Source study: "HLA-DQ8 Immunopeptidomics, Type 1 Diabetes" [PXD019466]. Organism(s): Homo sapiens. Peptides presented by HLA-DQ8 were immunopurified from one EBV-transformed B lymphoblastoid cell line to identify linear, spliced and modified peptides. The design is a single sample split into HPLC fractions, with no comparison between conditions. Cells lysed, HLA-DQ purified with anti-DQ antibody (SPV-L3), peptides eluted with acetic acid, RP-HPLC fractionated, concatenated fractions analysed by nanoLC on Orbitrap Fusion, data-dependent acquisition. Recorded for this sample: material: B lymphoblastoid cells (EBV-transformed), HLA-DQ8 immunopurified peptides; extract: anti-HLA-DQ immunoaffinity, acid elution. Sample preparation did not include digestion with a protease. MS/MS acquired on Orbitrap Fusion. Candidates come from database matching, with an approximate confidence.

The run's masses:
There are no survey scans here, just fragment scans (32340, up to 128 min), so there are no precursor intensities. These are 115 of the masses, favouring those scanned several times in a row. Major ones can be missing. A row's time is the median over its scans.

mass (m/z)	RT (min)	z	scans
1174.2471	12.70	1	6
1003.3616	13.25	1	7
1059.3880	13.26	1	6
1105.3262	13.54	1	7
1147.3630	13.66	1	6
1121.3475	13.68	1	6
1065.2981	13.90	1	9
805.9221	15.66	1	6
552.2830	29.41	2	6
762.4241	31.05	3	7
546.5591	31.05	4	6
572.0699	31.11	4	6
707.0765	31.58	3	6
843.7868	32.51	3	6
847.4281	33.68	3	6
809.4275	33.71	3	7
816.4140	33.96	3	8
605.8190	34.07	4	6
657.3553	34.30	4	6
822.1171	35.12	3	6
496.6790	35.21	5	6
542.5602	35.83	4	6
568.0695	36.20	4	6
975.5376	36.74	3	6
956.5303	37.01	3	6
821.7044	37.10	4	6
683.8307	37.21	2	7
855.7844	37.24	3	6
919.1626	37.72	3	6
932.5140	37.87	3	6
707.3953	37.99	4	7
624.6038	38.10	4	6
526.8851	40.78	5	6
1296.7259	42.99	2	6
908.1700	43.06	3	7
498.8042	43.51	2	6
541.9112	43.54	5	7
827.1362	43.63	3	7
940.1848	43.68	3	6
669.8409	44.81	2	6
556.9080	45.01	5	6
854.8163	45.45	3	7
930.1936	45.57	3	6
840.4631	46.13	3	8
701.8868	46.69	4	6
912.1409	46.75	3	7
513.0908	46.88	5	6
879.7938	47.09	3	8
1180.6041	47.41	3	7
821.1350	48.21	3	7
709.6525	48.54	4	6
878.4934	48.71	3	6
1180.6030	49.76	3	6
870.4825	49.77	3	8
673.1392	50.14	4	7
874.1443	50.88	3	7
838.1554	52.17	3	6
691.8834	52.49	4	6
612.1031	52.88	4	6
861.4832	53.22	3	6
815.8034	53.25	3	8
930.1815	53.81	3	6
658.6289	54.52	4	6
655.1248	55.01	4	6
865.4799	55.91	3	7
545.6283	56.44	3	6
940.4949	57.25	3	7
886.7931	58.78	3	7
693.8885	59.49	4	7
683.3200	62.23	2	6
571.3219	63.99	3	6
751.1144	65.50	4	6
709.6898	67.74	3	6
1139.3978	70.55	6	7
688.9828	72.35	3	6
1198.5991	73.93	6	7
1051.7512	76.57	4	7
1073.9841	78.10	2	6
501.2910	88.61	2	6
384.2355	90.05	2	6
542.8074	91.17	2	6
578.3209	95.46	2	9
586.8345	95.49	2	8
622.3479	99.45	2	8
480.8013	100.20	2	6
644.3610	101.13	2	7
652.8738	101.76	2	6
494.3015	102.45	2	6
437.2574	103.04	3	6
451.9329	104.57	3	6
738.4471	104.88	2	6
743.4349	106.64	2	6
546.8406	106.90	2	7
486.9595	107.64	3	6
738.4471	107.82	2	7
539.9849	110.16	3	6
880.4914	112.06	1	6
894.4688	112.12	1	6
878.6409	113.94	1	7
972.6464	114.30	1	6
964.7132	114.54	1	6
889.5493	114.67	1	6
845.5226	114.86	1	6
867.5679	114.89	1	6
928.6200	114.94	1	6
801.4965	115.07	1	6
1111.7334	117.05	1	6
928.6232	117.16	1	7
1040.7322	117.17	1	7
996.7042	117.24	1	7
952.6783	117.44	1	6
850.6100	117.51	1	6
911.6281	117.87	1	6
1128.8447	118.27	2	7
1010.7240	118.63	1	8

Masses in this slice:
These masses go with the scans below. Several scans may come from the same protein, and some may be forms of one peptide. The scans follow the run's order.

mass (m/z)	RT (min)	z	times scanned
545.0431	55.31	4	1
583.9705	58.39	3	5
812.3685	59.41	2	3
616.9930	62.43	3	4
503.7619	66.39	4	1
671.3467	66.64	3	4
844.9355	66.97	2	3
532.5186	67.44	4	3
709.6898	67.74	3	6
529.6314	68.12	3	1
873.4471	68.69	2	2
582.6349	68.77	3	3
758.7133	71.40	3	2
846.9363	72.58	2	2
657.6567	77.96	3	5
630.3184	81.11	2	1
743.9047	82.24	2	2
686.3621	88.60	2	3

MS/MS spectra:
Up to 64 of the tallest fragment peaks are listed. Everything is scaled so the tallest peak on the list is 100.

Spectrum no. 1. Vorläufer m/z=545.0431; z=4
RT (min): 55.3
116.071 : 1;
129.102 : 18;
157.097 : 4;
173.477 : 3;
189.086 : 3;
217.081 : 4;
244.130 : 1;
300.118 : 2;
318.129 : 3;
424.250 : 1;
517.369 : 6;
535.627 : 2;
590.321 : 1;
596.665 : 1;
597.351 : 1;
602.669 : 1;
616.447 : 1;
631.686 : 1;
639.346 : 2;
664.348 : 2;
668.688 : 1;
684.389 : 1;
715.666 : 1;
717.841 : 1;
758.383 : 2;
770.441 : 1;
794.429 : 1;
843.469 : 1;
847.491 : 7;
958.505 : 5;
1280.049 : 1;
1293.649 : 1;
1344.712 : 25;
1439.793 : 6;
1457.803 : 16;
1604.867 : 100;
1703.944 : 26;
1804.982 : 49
Interpreted peaks: [(597.351, "y_4"), (847.491, "y_6"), (424.250, "y_6++"), (1344.712, "y_10"), (1457.803, "y_11"), (1604.867, "y_12"), (535.627, "y_12+++"), (1703.944, "y_13"), (1804.982, "y_14"), (157.097, "b_2"), (244.130, "b_3"), (664.348, "y_10-NH3++"), (1439.793, "y_11-H2O"), (794.429, "y_12-NH3++"), (843.469, "y_13-H2O++"), (958.505, "y_15-H2O++"), (129.102, "a_2"), (189.086, "internal SE-CO"), (217.081, "internal SE"), (300.118, "internal SET-H2O"), (318.129, "internal SET")]
Best match: GVSETVFLPREDHLFRKF
P(correct): 99%
Other possibilities: none in contention

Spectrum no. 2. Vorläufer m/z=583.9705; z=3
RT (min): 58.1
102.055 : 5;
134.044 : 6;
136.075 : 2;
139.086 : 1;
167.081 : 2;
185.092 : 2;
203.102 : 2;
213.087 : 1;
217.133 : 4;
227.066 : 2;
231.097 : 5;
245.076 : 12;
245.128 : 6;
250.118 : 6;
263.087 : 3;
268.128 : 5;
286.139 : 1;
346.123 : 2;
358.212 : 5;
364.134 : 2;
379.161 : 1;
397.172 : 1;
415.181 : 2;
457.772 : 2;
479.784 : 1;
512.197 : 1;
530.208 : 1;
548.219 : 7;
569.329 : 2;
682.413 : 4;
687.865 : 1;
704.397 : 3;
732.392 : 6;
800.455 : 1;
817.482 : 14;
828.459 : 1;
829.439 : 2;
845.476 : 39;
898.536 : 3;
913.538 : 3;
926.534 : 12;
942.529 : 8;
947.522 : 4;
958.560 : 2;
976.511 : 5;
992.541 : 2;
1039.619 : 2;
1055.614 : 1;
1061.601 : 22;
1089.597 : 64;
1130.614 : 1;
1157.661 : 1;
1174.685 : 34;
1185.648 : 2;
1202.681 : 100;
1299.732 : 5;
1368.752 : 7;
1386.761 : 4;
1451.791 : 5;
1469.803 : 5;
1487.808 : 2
Interpreted peaks: [(134.044, "y_1"), (263.087, "y_2"), (364.134, "y_3"), (548.219, "y_5"), (569.329, "b_4"), (732.392, "b_5"), (845.476, "b_6"), (942.529, "b_7"), (1089.597, "b_8"), (1202.681, "b_9"), (1299.732, "b_10"), (1386.761, "b_11"), (1487.808, "b_12"), (245.076, "y_2-H2O"), (346.123, "y_3-H2O"), (530.208, "y_5-H2O"), (1185.648, "b_9-NH3"), (1368.752, "b_11-H2O"), (1469.803, "b_12-H2O"), (704.397, "a_5"), (817.482, "a_6"), (1061.601, "a_8"), (1174.685, "a_9"), (167.081, "internal PS-H2O"), (185.092, "internal PS"), (203.102, "internal TE-CO"), (213.087, "internal TE-H2O"), (217.133, "internal PF-CO"), (231.097, "internal TE"), (245.128, "internal PF"), (268.128, "internal PST-H2O"), (286.139, "internal PST"), (358.212, "internal LPF"), (415.181, "internal PSTE"), (102.055, "E immonium"), (136.075, "Y immonium")]
Best match: RKFHYLPFLPSTED
P(correct): 99%
Other possibilities: none in contention

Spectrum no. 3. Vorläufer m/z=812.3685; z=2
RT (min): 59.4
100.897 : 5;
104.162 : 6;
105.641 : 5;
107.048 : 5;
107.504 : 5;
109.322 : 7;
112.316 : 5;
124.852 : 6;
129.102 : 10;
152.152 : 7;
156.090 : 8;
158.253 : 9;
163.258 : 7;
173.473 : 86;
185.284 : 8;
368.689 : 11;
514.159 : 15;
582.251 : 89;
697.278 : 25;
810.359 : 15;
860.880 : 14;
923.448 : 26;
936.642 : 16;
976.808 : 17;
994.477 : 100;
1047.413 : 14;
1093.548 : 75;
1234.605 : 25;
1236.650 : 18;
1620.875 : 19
Interpreted peaks: [(582.251, "y_4"), (697.278, "y_5"), (810.359, "y_6"), (923.448, "y_7"), (994.477, "y_8"), (1093.548, "y_9"), (514.159, "b_5-NH3")]
Best match: NPDGM[Oxidation]VALLDYRED
P(correct): 90%
Other possibilities: none in contention

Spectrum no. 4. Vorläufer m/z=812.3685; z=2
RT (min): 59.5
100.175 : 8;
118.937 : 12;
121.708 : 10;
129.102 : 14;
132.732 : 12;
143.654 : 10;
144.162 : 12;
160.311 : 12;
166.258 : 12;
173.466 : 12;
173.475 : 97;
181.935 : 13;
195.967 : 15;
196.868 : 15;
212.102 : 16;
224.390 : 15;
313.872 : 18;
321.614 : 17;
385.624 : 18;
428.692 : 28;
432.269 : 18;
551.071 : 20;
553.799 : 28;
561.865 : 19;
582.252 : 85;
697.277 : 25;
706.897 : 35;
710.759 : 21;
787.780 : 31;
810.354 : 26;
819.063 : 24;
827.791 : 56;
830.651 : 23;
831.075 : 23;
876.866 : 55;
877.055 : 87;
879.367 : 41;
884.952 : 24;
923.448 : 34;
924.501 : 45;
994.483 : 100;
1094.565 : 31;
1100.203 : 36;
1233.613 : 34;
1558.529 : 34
The same precursor as scan 3 and at about the same time. The peaks in common include scan 3's y_4, y_5, y_6, y_7 and y_8.
Interpreted peaks: [(582.252, "y_4"), (697.277, "y_5"), (810.354, "y_6"), (923.448, "y_7"), (994.483, "y_8"), (212.102, "b_2"), (1233.613, "y_11-CH4SO")]
Best match: NPDGM[Oxidation]VALLDYRED
P(correct): 90%
Other possibilities: none in contention

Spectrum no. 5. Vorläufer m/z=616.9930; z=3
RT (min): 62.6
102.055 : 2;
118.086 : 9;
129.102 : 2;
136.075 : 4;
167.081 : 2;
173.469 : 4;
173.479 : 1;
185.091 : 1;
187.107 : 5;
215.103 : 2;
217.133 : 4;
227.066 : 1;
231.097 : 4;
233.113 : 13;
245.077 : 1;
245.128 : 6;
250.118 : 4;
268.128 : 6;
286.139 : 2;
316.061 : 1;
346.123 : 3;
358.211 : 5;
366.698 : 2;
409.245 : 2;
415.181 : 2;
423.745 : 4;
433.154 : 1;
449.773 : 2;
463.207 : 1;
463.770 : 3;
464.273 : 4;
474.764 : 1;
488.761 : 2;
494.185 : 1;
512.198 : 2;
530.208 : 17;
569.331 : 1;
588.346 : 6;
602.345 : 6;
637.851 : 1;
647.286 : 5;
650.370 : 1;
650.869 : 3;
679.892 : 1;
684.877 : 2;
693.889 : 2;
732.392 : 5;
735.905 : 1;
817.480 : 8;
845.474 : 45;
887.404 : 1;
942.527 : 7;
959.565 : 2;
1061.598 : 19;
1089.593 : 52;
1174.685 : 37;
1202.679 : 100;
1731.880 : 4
Against scan 2, this peptide measures about 99.07 Da heavier. The peaks in common include that scan's b_4, b_5, b_6, b_7, b_8 and b_9. Moved by the same mass: that scan's y_1 to 233.113 (y_2 here), y_5 to 647.286 (y_6 here).
Interpreted peaks: [(118.086, "y_1"), (233.113, "y_2"), (647.286, "y_6"), (569.331, "b_4"), (732.392, "b_5"), (366.698, "b_5++"), (845.474, "b_6"), (942.527, "b_7"), (1089.593, "b_8"), (1202.679, "b_9"), (650.370, "b_10++"), (693.889, "b_11++"), (1731.880, "b_14"), (215.103, "y_2-H2O"), (684.877, "b_11-H2O++"), (817.480, "a_6"), (1061.598, "a_8"), (1174.685, "a_9"), (167.081, "internal PS-H2O"), (185.091, "internal PS"), (217.133, "internal PF-CO"), (227.066, "internal ED-H2O"), (231.097, "internal TE"), (245.077, "internal ED"), (245.128, "internal PF"), (268.128, "internal PST-H2O"), (286.139, "internal PST"), (346.123, "internal TED"), (358.211, "internal LPF"), (415.181, "internal PSTE"), (433.154, "internal STED"), (530.208, "internal PSTED"), (102.055, "E immonium"), (136.075, "Y immonium")]
Best match: RKFHYLPFLPSTEDV
P(correct): 99%
Other possibilities: none in contention

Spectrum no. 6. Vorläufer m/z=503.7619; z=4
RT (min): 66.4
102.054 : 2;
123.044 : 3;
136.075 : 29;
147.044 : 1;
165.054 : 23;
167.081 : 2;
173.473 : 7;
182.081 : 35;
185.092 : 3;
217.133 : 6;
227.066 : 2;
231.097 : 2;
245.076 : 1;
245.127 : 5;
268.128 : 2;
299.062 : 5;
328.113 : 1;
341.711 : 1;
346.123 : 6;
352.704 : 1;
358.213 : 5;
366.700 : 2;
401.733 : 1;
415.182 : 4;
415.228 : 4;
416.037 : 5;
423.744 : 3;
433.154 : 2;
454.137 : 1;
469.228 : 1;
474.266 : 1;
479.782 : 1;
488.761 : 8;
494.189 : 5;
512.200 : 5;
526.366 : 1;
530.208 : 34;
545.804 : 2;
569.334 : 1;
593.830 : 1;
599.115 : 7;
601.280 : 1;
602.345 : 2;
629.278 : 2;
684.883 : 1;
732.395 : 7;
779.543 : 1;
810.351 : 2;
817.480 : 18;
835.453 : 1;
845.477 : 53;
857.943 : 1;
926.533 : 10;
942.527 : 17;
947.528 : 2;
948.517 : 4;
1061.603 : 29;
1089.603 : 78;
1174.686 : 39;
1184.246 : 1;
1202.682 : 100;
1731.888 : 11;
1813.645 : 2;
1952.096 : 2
Compared with scan 5, the neutral mass is about 163.06 Da heavier. Shared peaks include that scan's b_4, b_5, b_5++, b_6, b_7, b_8, b_9 and b_14. Shifted by that mass: scan 5's y_6 to 810.351 (y_7 here).
Interpreted peaks: [(182.081, "y_1"), (810.351, "y_7"), (569.334, "b_4"), (732.395, "b_5"), (366.700, "b_5++"), (845.477, "b_6"), (942.527, "b_7"), (1089.603, "b_8"), (1202.682, "b_9"), (1731.888, "b_14"), (684.883, "b_11-H2O++"), (817.480, "a_6"), (1061.603, "a_8"), (1174.686, "a_9"), (167.081, "internal PS-H2O"), (185.092, "internal PS"), (217.133, "internal PF-CO"), (227.066, "internal ED-H2O"), (231.097, "internal TE"), (245.076, "internal ED"), (245.127, "internal PF"), (328.113, "internal TED-H2O"), (346.123, "internal TED"), (358.213, "internal LPF"), (415.182, "internal PSTE"), (433.154, "internal STED"), (530.208, "internal PSTED"), (629.278, "internal PSTEDV"), (102.054, "E immonium"), (136.075, "Y immonium")]
Best match: RKFHYLPFLPSTEDVY
P(correct): 99%
Other possibilities: none in contention

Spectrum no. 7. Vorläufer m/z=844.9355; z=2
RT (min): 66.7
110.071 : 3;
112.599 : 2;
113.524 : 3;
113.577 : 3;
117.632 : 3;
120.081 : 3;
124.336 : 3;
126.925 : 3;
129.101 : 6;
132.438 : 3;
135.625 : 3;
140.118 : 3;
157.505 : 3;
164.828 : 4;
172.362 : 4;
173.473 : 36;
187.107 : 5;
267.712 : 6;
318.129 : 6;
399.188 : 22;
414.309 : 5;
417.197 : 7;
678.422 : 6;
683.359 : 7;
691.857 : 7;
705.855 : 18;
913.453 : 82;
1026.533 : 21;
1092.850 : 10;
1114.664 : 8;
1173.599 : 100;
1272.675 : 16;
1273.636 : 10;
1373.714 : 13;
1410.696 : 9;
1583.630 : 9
Interpreted peaks: [(913.453, "y_7"), (1026.533, "y_8"), (1173.599, "y_9"), (1272.675, "y_10"), (1373.714, "y_11"), (187.107, "b_2"), (417.197, "b_4"), (1273.636, "b_11"), (1410.696, "b_12"), (705.855, "b_12++"), (399.188, "b_4-H2O"), (318.129, "internal SET"), (110.071, "H immonium"), (120.081, "F immonium")]
Best match: VSETVFLPREDHLF
P(correct): 99%
Other possibilities: none in contention

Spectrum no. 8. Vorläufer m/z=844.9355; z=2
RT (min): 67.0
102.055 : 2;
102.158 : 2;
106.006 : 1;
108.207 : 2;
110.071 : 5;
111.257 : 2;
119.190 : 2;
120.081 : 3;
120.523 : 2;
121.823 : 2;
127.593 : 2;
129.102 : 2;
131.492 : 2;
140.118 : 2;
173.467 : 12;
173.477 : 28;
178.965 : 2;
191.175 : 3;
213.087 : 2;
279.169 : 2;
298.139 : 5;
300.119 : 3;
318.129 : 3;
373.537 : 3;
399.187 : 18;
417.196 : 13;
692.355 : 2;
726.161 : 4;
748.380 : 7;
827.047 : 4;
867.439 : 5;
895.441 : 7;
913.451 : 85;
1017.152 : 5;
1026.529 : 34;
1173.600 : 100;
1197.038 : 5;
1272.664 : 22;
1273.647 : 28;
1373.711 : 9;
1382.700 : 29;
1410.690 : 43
Same precursor as scan 7 and at about the same time. Recurring here: scan 7's b_4, b_11, b_12, y_7, y_8, y_9, y_10 and y_11.
Interpreted peaks: [(279.169, "y_2"), (913.451, "y_7"), (1026.529, "y_8"), (1173.600, "y_9"), (1272.664, "y_10"), (1373.711, "y_11"), (417.196, "b_4"), (1273.647, "b_11"), (1410.690, "b_12"), (895.441, "y_7-H2O"), (298.139, "b_3-H2O"), (399.187, "b_4-H2O"), (1382.700, "a_12"), (300.119, "internal SET-H2O"), (318.129, "internal SET"), (102.055, "E immonium"), (110.071, "H immonium"), (120.081, "F immonium")]
Best match: VSETVFLPREDHLF
P(correct): 99%
Other possibilities: none in contention

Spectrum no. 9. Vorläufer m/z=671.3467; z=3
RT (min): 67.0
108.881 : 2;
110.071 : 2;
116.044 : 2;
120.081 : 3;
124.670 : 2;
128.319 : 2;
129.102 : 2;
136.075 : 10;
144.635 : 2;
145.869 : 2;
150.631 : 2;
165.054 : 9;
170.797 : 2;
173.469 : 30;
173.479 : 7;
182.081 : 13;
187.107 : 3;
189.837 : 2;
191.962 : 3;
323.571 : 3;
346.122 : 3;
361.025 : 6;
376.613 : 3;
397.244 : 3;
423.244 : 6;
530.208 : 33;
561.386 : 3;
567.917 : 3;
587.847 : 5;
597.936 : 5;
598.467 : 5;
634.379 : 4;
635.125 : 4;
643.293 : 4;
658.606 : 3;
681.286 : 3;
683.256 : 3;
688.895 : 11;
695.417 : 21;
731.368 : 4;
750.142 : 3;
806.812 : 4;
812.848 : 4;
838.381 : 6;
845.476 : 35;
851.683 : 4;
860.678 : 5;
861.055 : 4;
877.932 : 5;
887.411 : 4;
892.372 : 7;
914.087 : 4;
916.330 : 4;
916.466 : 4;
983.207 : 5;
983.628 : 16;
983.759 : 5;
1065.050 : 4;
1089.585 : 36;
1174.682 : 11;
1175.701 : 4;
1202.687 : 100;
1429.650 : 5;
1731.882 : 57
Same neutral mass as scan 6, in a different charge state. Recurring here: scan 6's b_6, b_8, b_9, b_14 and y_1.
Interpreted peaks: [(182.081, "y_1"), (845.476, "b_6"), (423.244, "b_6++"), (1089.585, "b_8"), (1202.687, "b_9"), (1731.882, "b_14"), (1174.682, "a_9"), (346.122, "internal TED"), (530.208, "internal PSTED"), (110.071, "H immonium"), (120.081, "F immonium"), (136.075, "Y immonium")]
Best match: RKFHYLPFLPSTEDVY
P(correct): 90%
Other possibilities: none in contention

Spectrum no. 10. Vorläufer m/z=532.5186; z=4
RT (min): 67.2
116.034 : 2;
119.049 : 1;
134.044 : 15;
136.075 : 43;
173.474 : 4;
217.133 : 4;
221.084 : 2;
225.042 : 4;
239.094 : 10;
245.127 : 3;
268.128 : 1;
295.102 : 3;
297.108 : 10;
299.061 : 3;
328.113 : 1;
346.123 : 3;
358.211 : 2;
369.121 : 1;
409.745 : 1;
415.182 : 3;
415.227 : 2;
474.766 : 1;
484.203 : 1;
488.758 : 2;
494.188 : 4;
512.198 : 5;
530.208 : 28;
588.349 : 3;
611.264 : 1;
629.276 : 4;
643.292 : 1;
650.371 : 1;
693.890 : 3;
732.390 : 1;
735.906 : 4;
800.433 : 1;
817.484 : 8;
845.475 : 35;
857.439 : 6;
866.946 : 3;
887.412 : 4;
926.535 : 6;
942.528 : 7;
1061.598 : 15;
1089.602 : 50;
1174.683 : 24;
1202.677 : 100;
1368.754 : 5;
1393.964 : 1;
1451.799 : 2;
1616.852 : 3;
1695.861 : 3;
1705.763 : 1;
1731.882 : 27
Compared with scan 6, this peptide measures about 115.03 Da heavier. Recurring here: that scan's b_5, b_6, b_7, b_8, b_9 and b_14. Shifted by that mass: scan 6's y_1 to 297.108 (y_2 here).
Interpreted peaks: [(134.044, "y_1"), (297.108, "y_2"), (732.390, "b_5"), (845.475, "b_6"), (942.528, "b_7"), (1089.602, "b_8"), (1202.677, "b_9"), (650.371, "b_10++"), (693.890, "b_11++"), (1616.852, "b_13"), (1731.882, "b_14"), (116.034, "y_1-H2O"), (1368.754, "b_11-H2O"), (857.439, "b_14-H2O++"), (817.484, "a_6"), (1061.598, "a_8"), (1174.683, "a_9"), (217.133, "internal PF-CO"), (245.127, "internal PF"), (328.113, "internal TED-H2O"), (346.123, "internal TED"), (358.211, "internal LPF"), (415.182, "internal PSTE"), (530.208, "internal PSTED"), (629.276, "internal PSTEDV"), (136.075, "Y immonium")]
Best match: RKFHYLPFLPSTEDVYD
P(correct): 99%
Other possibilities: none in contention

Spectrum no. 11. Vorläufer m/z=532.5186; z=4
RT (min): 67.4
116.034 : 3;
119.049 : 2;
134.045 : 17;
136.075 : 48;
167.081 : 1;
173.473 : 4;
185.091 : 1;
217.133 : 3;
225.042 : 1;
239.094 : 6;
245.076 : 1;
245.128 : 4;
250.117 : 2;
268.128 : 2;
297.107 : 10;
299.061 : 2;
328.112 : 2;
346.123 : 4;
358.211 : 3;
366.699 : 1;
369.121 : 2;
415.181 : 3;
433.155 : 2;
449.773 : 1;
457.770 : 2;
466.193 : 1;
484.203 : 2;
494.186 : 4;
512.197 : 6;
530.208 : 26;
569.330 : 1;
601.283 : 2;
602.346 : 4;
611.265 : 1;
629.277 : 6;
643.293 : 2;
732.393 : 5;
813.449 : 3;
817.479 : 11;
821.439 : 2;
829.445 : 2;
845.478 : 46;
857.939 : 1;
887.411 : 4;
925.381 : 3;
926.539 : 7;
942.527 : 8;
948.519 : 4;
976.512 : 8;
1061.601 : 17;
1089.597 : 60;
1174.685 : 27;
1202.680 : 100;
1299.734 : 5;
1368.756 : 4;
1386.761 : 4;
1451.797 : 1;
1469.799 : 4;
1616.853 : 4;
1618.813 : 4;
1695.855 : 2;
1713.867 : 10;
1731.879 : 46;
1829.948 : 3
Same precursor as scan 10 and at about the same time. The peaks in common include scan 10's b_6, b_7, b_8, b_9, b_13, b_14, y_1 and y_2.
Interpreted peaks: [(134.045, "y_1"), (297.107, "y_2"), (925.381, "y_8"), (569.330, "b_4"), (732.393, "b_5"), (366.699, "b_5++"), (845.478, "b_6"), (942.527, "b_7"), (1089.597, "b_8"), (1202.680, "b_9"), (1299.734, "b_10"), (1386.761, "b_11"), (1616.853, "b_13"), (1731.879, "b_14"), (116.034, "y_1-H2O"), (1368.756, "b_11-H2O"), (1469.799, "b_12-H2O"), (1713.867, "b_14-H2O"), (857.939, "b_14-NH3++"), (817.479, "a_6"), (1061.601, "a_8"), (1174.685, "a_9"), (167.081, "internal PS-H2O"), (185.091, "internal PS"), (217.133, "internal PF-CO"), (245.076, "internal ED"), (245.128, "internal PF"), (328.112, "internal TED-H2O"), (346.123, "internal TED"), (358.211, "internal LPF"), (415.181, "internal PSTE"), (433.155, "internal STED"), (530.208, "internal PSTED"), (629.277, "internal PSTEDV"), (136.075, "Y immonium")]
Best match: RKFHYLPFLPSTEDVYD
P(correct): 99%
Other possibilities: none in contention

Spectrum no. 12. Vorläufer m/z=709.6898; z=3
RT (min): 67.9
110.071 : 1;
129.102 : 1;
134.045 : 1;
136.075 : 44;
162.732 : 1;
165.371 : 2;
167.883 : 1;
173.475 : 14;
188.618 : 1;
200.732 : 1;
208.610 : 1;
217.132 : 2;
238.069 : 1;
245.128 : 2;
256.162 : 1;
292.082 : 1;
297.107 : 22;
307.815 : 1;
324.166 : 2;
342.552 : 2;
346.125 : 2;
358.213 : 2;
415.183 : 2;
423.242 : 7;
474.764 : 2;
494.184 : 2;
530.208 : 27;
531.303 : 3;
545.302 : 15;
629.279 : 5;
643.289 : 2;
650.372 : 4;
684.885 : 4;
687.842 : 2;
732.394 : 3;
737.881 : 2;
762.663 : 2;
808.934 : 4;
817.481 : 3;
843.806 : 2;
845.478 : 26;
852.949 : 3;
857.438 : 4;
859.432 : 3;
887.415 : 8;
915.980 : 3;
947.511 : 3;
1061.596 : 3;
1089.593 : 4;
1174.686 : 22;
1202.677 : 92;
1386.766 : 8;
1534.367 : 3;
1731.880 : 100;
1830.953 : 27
The same neutral mass as scan 10, at another charge. Shared peaks include that scan's b_5, b_6, b_8, b_9, b_10++, b_14, y_1 and y_2.
Interpreted peaks: [(134.045, "y_1"), (297.107, "y_2"), (732.394, "b_5"), (845.478, "b_6"), (423.242, "b_6++"), (1089.593, "b_8"), (545.302, "b_8++"), (1202.677, "b_9"), (650.372, "b_10++"), (1386.766, "b_11"), (808.934, "b_13++"), (1731.880, "b_14"), (1830.953, "b_15"), (915.980, "b_15++"), (684.885, "b_11-H2O++"), (857.438, "b_14-H2O++"), (817.481, "a_6"), (1061.596, "a_8"), (1174.686, "a_9"), (217.132, "internal PF-CO"), (245.128, "internal PF"), (346.125, "internal TED"), (358.213, "internal LPF"), (415.183, "internal PSTE"), (530.208, "internal PSTED"), (629.279, "internal PSTEDV"), (110.071, "H immonium"), (136.075, "Y immonium")]
Best match: RKFHYLPFLPSTEDVYD
P(correct): 99%
Other possibilities: none in contention

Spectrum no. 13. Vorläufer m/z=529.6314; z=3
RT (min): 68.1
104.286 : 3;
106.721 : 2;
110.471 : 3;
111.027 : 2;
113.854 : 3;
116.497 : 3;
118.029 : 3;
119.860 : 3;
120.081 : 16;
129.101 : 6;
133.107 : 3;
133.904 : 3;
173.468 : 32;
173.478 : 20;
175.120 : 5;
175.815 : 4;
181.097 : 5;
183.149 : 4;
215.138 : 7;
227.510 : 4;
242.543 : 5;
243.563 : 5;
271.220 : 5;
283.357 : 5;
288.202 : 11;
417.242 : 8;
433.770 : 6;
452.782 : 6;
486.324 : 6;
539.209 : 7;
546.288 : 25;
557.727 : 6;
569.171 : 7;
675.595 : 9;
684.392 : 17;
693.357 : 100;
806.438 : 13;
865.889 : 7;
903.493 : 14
Interpreted peaks: [(175.120, "y_1"), (288.202, "y_2"), (417.242, "y_3"), (546.288, "y_4"), (693.357, "y_5"), (806.438, "y_6"), (903.493, "y_7"), (684.392, "b_6"), (215.138, "a_2"), (120.081, "F immonium")]
Best match: LEKELAPLFEELR
P(correct): 99%
Other possibilities: none in contention

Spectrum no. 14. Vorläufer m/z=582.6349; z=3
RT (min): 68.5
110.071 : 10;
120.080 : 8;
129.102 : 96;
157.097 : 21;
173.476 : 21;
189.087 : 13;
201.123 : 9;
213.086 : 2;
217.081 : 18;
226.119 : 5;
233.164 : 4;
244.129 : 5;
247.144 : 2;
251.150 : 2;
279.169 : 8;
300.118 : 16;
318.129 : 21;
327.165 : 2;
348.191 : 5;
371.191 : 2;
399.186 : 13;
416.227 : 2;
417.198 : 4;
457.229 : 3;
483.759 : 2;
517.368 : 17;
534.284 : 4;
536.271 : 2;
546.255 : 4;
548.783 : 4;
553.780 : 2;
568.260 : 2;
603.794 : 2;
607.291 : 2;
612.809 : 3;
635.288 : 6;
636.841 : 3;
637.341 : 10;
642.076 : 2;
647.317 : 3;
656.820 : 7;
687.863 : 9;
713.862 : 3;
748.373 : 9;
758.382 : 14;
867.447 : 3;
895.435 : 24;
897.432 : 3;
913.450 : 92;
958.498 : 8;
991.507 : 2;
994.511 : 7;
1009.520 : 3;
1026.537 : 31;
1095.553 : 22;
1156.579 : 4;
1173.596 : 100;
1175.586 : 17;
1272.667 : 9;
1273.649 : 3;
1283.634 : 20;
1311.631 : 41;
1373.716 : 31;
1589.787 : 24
Compared with scan 7, this peptide measures about 57.03 Da heavier. Shared peaks include scan 7's y_7, y_8, y_9, y_10 and y_11. Shifted by that mass: that scan's b_2 to 244.129 (b_3 here).
Interpreted peaks: [(279.169, "y_2"), (416.227, "y_3"), (913.450, "y_7"), (457.229, "y_7++"), (1026.537, "y_8"), (1173.596, "y_9"), (1272.667, "y_10"), (636.841, "y_10++"), (1373.716, "y_11"), (1589.787, "y_13"), (157.097, "b_2"), (244.129, "b_3"), (895.435, "y_7-H2O"), (1156.579, "y_9-NH3"), (226.119, "b_3-H2O"), (129.102, "a_2"), (189.087, "internal SE-CO"), (201.123, "internal TV"), (217.081, "internal SE"), (247.144, "internal VF"), (251.150, "internal HL"), (300.118, "internal SET-H2O"), (318.129, "internal SET"), (348.191, "internal TVF"), (417.198, "internal VSET"), (635.288, "internal PREDH"), (748.373, "internal PREDHL"), (110.071, "H immonium"), (120.080, "F immonium")]
Best match: GVSETVFLPREDHLF
P(correct): 99%
Other possibilities: none in contention

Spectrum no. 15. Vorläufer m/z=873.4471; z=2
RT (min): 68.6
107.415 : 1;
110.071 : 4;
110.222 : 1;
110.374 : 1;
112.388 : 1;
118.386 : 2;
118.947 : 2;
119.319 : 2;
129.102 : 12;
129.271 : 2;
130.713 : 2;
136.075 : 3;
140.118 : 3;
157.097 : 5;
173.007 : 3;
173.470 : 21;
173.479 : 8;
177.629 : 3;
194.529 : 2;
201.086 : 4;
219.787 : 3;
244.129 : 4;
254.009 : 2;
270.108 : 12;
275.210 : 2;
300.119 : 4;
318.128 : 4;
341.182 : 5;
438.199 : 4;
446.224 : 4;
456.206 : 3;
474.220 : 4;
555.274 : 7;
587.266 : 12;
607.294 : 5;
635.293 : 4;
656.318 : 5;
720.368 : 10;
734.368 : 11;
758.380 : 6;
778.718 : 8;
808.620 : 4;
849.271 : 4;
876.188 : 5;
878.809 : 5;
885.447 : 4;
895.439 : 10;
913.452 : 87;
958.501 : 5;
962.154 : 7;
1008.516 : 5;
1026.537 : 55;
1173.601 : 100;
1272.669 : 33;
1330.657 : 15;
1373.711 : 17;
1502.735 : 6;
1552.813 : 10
Same neutral mass as scan 14, at another charge and at about the same time. Shared peaks include that scan's b_2, b_3, y_7, y_8, y_9, y_10 and y_11.
Interpreted peaks: [(913.452, "y_7"), (1026.537, "y_8"), (1173.601, "y_9"), (1272.669, "y_10"), (1373.711, "y_11"), (157.097, "b_2"), (244.129, "b_3"), (474.220, "b_5"), (1330.657, "b_12"), (734.368, "b_13++"), (895.439, "y_7-H2O"), (1008.516, "y_8-H2O"), (456.206, "b_5-H2O"), (555.274, "b_6-H2O"), (129.102, "a_2"), (446.224, "a_5"), (300.119, "internal SET-H2O"), (318.128, "internal SET"), (635.293, "internal PREDH"), (110.071, "H immonium")]
Best match: GVSETVFLPREDHLF
P(correct): 99%
Other possibilities: none in contention

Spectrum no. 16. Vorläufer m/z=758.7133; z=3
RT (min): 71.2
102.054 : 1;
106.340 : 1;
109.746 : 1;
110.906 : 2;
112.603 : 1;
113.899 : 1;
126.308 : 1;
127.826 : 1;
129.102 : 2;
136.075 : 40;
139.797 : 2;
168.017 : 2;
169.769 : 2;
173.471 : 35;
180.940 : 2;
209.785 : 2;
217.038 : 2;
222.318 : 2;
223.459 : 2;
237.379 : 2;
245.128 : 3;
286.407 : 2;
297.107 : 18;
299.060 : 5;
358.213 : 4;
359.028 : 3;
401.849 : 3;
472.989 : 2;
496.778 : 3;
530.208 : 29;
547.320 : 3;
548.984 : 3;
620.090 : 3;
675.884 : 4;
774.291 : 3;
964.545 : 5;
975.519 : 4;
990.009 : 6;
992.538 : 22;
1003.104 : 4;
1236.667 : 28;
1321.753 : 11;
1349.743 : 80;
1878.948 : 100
Relative to scan 12, the neutral mass is about 147.07 Da heavier. Shared peaks include scan 12's y_2. Moved by the same mass, divided by the ion's charge: scan 12's b_6 to 992.538 (b_7 here), b_6++ to 496.778 (b_7++ here), b_8 to 1236.667 (b_9 here), b_9 to 1349.743 (b_10 here), b_14 to 1878.948 (b_15 here).
Interpreted peaks: [(297.107, "y_2"), (992.538, "b_7"), (496.778, "b_7++"), (1236.667, "b_9"), (1349.743, "b_10"), (1878.948, "b_15"), (975.519, "b_7-NH3"), (964.545, "a_7"), (1321.753, "a_10"), (245.128, "internal PF"), (358.213, "internal LPF"), (530.208, "internal PSTED"), (102.054, "E immonium"), (136.075, "Y immonium")]
Best match: FRKFHYLPFLPSTEDVYD
P(correct): 90%
Other possibilities: none in contention

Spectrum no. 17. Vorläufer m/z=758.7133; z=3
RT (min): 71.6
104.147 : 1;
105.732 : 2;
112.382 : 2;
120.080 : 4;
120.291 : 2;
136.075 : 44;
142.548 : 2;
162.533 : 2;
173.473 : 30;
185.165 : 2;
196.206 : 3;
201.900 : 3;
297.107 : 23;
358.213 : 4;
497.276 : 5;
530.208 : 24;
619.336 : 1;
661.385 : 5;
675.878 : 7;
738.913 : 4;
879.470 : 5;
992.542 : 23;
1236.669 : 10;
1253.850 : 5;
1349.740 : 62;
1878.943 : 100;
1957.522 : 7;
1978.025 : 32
The same precursor as scan 16 and at about the same time. Shared peaks include scan 16's b_7, b_9, b_10, b_15 and y_2.
Interpreted peaks: [(297.107, "y_2"), (879.470, "b_6"), (992.542, "b_7"), (1236.669, "b_9"), (1349.740, "b_10"), (1878.943, "b_15"), (1978.025, "b_16"), (358.213, "internal LPF"), (530.208, "internal PSTED"), (120.080, "F immonium"), (136.075, "Y immonium")]
Best match: FRKFHYLPFLPSTEDVYD
P(correct): 90%
Other possibilities: none in contention

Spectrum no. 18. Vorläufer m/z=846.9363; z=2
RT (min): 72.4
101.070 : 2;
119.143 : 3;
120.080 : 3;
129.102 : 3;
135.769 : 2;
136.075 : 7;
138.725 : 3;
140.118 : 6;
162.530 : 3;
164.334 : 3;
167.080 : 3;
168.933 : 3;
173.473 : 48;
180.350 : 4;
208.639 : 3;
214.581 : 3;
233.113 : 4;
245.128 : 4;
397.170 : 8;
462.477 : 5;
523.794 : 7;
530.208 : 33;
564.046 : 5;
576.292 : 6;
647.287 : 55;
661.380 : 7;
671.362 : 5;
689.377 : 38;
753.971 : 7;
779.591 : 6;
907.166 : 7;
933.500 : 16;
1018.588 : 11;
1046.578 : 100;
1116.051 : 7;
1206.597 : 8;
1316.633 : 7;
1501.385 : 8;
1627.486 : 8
Against scan 5, this peptide measures about 156.10 Da lighter. The peaks in common include scan 5's y_2 and y_6. Moved by the same mass: scan 5's b_5 to 576.292 (b_4 here), b_6 to 689.377 (b_5 here), b_8 to 933.500 (b_7 here), b_9 to 1046.578 (b_8 here).
Interpreted peaks: [(233.113, "y_2"), (647.287, "y_6"), (576.292, "b_4"), (689.377, "b_5"), (933.500, "b_7"), (1046.578, "b_8"), (523.794, "b_8++"), (671.362, "b_5-H2O"), (661.380, "a_5"), (1018.588, "a_8"), (245.128, "internal PF"), (530.208, "internal PSTED"), (120.080, "F immonium"), (136.075, "Y immonium")]
Best match: KFHYLPFLPSTEDV
P(correct): 90%
Other possibilities: none in contention

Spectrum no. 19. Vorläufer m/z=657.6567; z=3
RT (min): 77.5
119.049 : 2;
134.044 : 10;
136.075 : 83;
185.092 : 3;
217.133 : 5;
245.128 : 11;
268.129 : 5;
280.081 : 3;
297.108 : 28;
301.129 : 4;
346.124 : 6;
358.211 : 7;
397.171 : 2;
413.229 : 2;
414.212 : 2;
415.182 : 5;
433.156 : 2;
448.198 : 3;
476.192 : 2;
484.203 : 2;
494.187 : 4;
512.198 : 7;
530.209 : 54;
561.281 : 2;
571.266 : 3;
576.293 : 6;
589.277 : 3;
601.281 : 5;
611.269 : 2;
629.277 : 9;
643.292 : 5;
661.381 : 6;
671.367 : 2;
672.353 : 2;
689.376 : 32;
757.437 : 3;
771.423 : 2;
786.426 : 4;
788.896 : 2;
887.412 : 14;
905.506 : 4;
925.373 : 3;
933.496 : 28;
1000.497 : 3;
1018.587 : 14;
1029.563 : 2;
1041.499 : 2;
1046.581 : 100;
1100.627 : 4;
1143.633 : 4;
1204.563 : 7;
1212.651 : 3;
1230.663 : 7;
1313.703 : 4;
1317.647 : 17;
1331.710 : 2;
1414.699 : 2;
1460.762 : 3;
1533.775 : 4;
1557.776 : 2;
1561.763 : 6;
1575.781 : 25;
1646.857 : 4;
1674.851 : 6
Against scan 10, this peptide measures about 156.10 Da lighter. Recurring here: scan 10's y_1 and y_2. Moved by the same mass: scan 10's b_5 to 576.293 (b_4 here), b_6 to 689.376 (b_5 here), b_7 to 786.426 (b_6 here), b_8 to 933.496 (b_7 here), b_9 to 1046.581 (b_8 here).
Interpreted peaks: [(134.044, "y_1"), (297.108, "y_2"), (925.373, "y_8"), (413.229, "b_3"), (576.293, "b_4"), (689.376, "b_5"), (786.426, "b_6"), (933.496, "b_7"), (1046.581, "b_8"), (1143.633, "b_9"), (1230.663, "b_10"), (1331.710, "b_11"), (1460.762, "b_12"), (1575.781, "b_13"), (1674.851, "b_14"), (671.367, "b_5-H2O"), (672.353, "b_5-NH3"), (1029.563, "b_8-NH3"), (1212.651, "b_10-H2O"), (1313.703, "b_11-H2O"), (1557.776, "b_13-H2O"), (661.381, "a_5"), (905.506, "a_7"), (1018.587, "a_8"), (1646.857, "a_14"), (185.092, "internal PS"), (217.133, "internal PF-CO"), (245.128, "internal PF"), (301.129, "internal HY"), (346.124, "internal TED"), (358.211, "internal LPF"), (414.212, "internal HYL"), (415.182, "internal PSTE"), (433.156, "internal STED"), (448.198, "internal FHY"), (530.209, "internal PSTED"), (561.281, "internal FHYL"), (629.277, "internal PSTEDV"), (136.075, "Y immonium")]
Best match: KFHYLPFLPSTEDVYD
P(correct): 99%
Other possibilities: none in contention

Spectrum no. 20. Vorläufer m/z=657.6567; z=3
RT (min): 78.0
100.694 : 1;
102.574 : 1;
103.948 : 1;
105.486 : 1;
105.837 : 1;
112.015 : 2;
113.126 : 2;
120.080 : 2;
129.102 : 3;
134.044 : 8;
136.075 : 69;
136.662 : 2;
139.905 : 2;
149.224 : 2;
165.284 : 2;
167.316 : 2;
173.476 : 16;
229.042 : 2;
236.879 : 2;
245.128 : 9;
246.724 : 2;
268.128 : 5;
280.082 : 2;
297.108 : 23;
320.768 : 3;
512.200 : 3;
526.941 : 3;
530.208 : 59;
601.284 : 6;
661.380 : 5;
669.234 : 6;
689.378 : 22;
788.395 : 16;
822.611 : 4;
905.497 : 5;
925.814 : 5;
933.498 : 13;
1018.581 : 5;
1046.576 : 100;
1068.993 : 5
The same precursor as scan 19 and at about the same time. The peaks in common include that scan's b_5, b_7, b_8, y_1 and y_2.
Interpreted peaks: [(134.044, "y_1"), (297.108, "y_2"), (689.378, "b_5"), (933.498, "b_7"), (1046.576, "b_8"), (788.395, "b_13++"), (661.380, "a_5"), (905.497, "a_7"), (1018.581, "a_8"), (245.128, "internal PF"), (530.208, "internal PSTED"), (120.080, "F immonium"), (136.075, "Y immonium")]
Best match: KFHYLPFLPSTEDVYD
P(correct): 90%
Other possibilities: none in contention

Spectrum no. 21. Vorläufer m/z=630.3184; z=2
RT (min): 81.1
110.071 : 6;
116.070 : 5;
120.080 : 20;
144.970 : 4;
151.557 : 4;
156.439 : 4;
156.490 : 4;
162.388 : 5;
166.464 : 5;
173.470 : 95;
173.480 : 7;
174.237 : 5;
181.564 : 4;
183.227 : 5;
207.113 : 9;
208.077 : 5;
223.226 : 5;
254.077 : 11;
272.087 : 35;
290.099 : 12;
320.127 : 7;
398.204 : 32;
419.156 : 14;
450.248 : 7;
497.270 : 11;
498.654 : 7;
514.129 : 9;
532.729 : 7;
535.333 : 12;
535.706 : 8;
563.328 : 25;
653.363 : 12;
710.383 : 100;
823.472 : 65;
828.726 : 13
Interpreted peaks: [(398.204, "y_3"), (497.270, "y_4"), (653.363, "y_6"), (710.383, "y_7"), (823.472, "y_8"), (290.099, "b_3"), (272.087, "b_3-H2O"), (419.156, "b_4-H2O"), (110.071, "H immonium"), (120.080, "F immonium")]
Best match: DSSFLGGVVHLE
P(correct): 99%
Other possibilities: none in contention

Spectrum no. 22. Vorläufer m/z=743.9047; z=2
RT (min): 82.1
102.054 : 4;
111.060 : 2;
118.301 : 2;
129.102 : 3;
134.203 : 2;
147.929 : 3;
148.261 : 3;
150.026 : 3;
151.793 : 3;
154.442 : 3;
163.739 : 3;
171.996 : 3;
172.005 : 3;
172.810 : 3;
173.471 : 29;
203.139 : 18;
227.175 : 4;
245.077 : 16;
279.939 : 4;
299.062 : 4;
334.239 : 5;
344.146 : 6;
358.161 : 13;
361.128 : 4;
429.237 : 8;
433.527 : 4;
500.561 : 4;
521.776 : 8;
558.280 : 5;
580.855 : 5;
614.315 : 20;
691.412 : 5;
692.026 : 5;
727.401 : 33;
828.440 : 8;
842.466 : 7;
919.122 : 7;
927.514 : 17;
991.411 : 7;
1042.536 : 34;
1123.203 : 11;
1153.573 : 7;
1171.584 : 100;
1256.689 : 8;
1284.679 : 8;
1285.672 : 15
Interpreted peaks: [(203.139, "y_2"), (614.315, "b_6"), (727.401, "b_7"), (828.440, "b_8"), (927.514, "b_9"), (1042.536, "b_10"), (521.776, "b_10++"), (1171.584, "b_11"), (1284.679, "b_12"), (1153.573, "b_11-H2O"), (227.175, "internal IL"), (245.077, "internal ED"), (344.146, "internal VDE"), (358.161, "internal DEL"), (429.237, "internal LTVD"), (102.054, "E immonium")]
Best match: AEDKGILTVDELLA
P(correct): 99%
Other possibilities: none in contention

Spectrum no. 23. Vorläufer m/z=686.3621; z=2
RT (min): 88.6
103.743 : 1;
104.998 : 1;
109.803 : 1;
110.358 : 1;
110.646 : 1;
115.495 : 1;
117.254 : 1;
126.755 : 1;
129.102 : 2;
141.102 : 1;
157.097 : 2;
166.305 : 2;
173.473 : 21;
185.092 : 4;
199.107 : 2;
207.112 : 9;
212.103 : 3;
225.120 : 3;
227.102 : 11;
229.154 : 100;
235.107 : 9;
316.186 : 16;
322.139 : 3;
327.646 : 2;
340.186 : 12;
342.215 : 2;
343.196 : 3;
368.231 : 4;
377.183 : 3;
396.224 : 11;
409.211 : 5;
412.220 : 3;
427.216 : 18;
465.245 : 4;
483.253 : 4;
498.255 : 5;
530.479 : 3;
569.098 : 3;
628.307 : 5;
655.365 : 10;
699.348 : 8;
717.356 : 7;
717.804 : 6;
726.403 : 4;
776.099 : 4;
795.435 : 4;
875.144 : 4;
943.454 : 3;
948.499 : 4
Interpreted peaks: [(229.154, "y_2"), (316.186, "y_3"), (655.365, "y_6"), (726.403, "y_7"), (235.107, "b_2"), (322.139, "b_3"), (717.356, "b_8"), (943.454, "b_10"), (628.307, "b_7-H2O"), (699.348, "b_8-H2O"), (207.112, "a_2"), (157.097, "internal SP-CO"), (185.092, "internal SP"), (199.107, "internal PE-CO"), (212.103, "internal PGG"), (227.102, "internal PE"), (340.186, "internal PEI"), (396.224, "internal PGGLA"), (427.216, "internal PEIS")]
Best match: SFSPGGLAPEISPL
P(correct): 99%
Other possibilities: none in contention

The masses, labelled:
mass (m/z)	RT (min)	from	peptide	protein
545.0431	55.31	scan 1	GVSETVFLPREDHLFRKF	HLA-DRA
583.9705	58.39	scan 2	RKFHYLPFLPSTED	HLA-DRA
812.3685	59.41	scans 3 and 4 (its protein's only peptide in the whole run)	NPDGM[Oxidation]VALLDYRED	TPT1 (rests on one peptide)
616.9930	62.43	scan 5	RKFHYLPFLPSTEDV	HLA-DRA
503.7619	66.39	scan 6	RKFHYLPFLPSTEDVY	HLA-DRA
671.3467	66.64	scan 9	RKFHYLPFLPSTEDVY	HLA-DRA
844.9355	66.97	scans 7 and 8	VSETVFLPREDHLF	HLA-DRA
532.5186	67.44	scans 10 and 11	RKFHYLPFLPSTEDVYD	HLA-DRA
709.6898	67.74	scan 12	RKFHYLPFLPSTEDVYD	HLA-DRA
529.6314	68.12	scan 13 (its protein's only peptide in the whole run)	LEKELAPLFEELR	LAMTOR3 (rests on one peptide)
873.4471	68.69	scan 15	GVSETVFLPREDHLF	HLA-DRA
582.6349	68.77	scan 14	GVSETVFLPREDHLF	HLA-DRA
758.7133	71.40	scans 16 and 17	FRKFHYLPFLPSTEDVYD	HLA-DRA
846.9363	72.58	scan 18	KFHYLPFLPSTEDV	HLA-DRA
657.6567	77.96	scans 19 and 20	KFHYLPFLPSTEDVYD	HLA-DRA
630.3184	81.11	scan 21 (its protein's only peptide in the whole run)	DSSFLGGVVHLE	TNFSF14 (rests on one peptide)
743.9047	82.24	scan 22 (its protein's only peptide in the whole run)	AEDKGILTVDELLA	LAMP2 (rests on one peptide)
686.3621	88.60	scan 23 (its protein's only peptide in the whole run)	SFSPGGLAPEISPL	IL2RB (rests on one peptide)

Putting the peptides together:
- Scans 1, 2, 5, 6, 7, 8, 9, 10, 11, 12, 14, 15, 16, 17, 18, 19 and 20: 10 peptides of HLA class II histocompatibility antigen, DR alpha chain (HLA-DRA, P01903). These scans cover residues 156-187 of its 254 residues.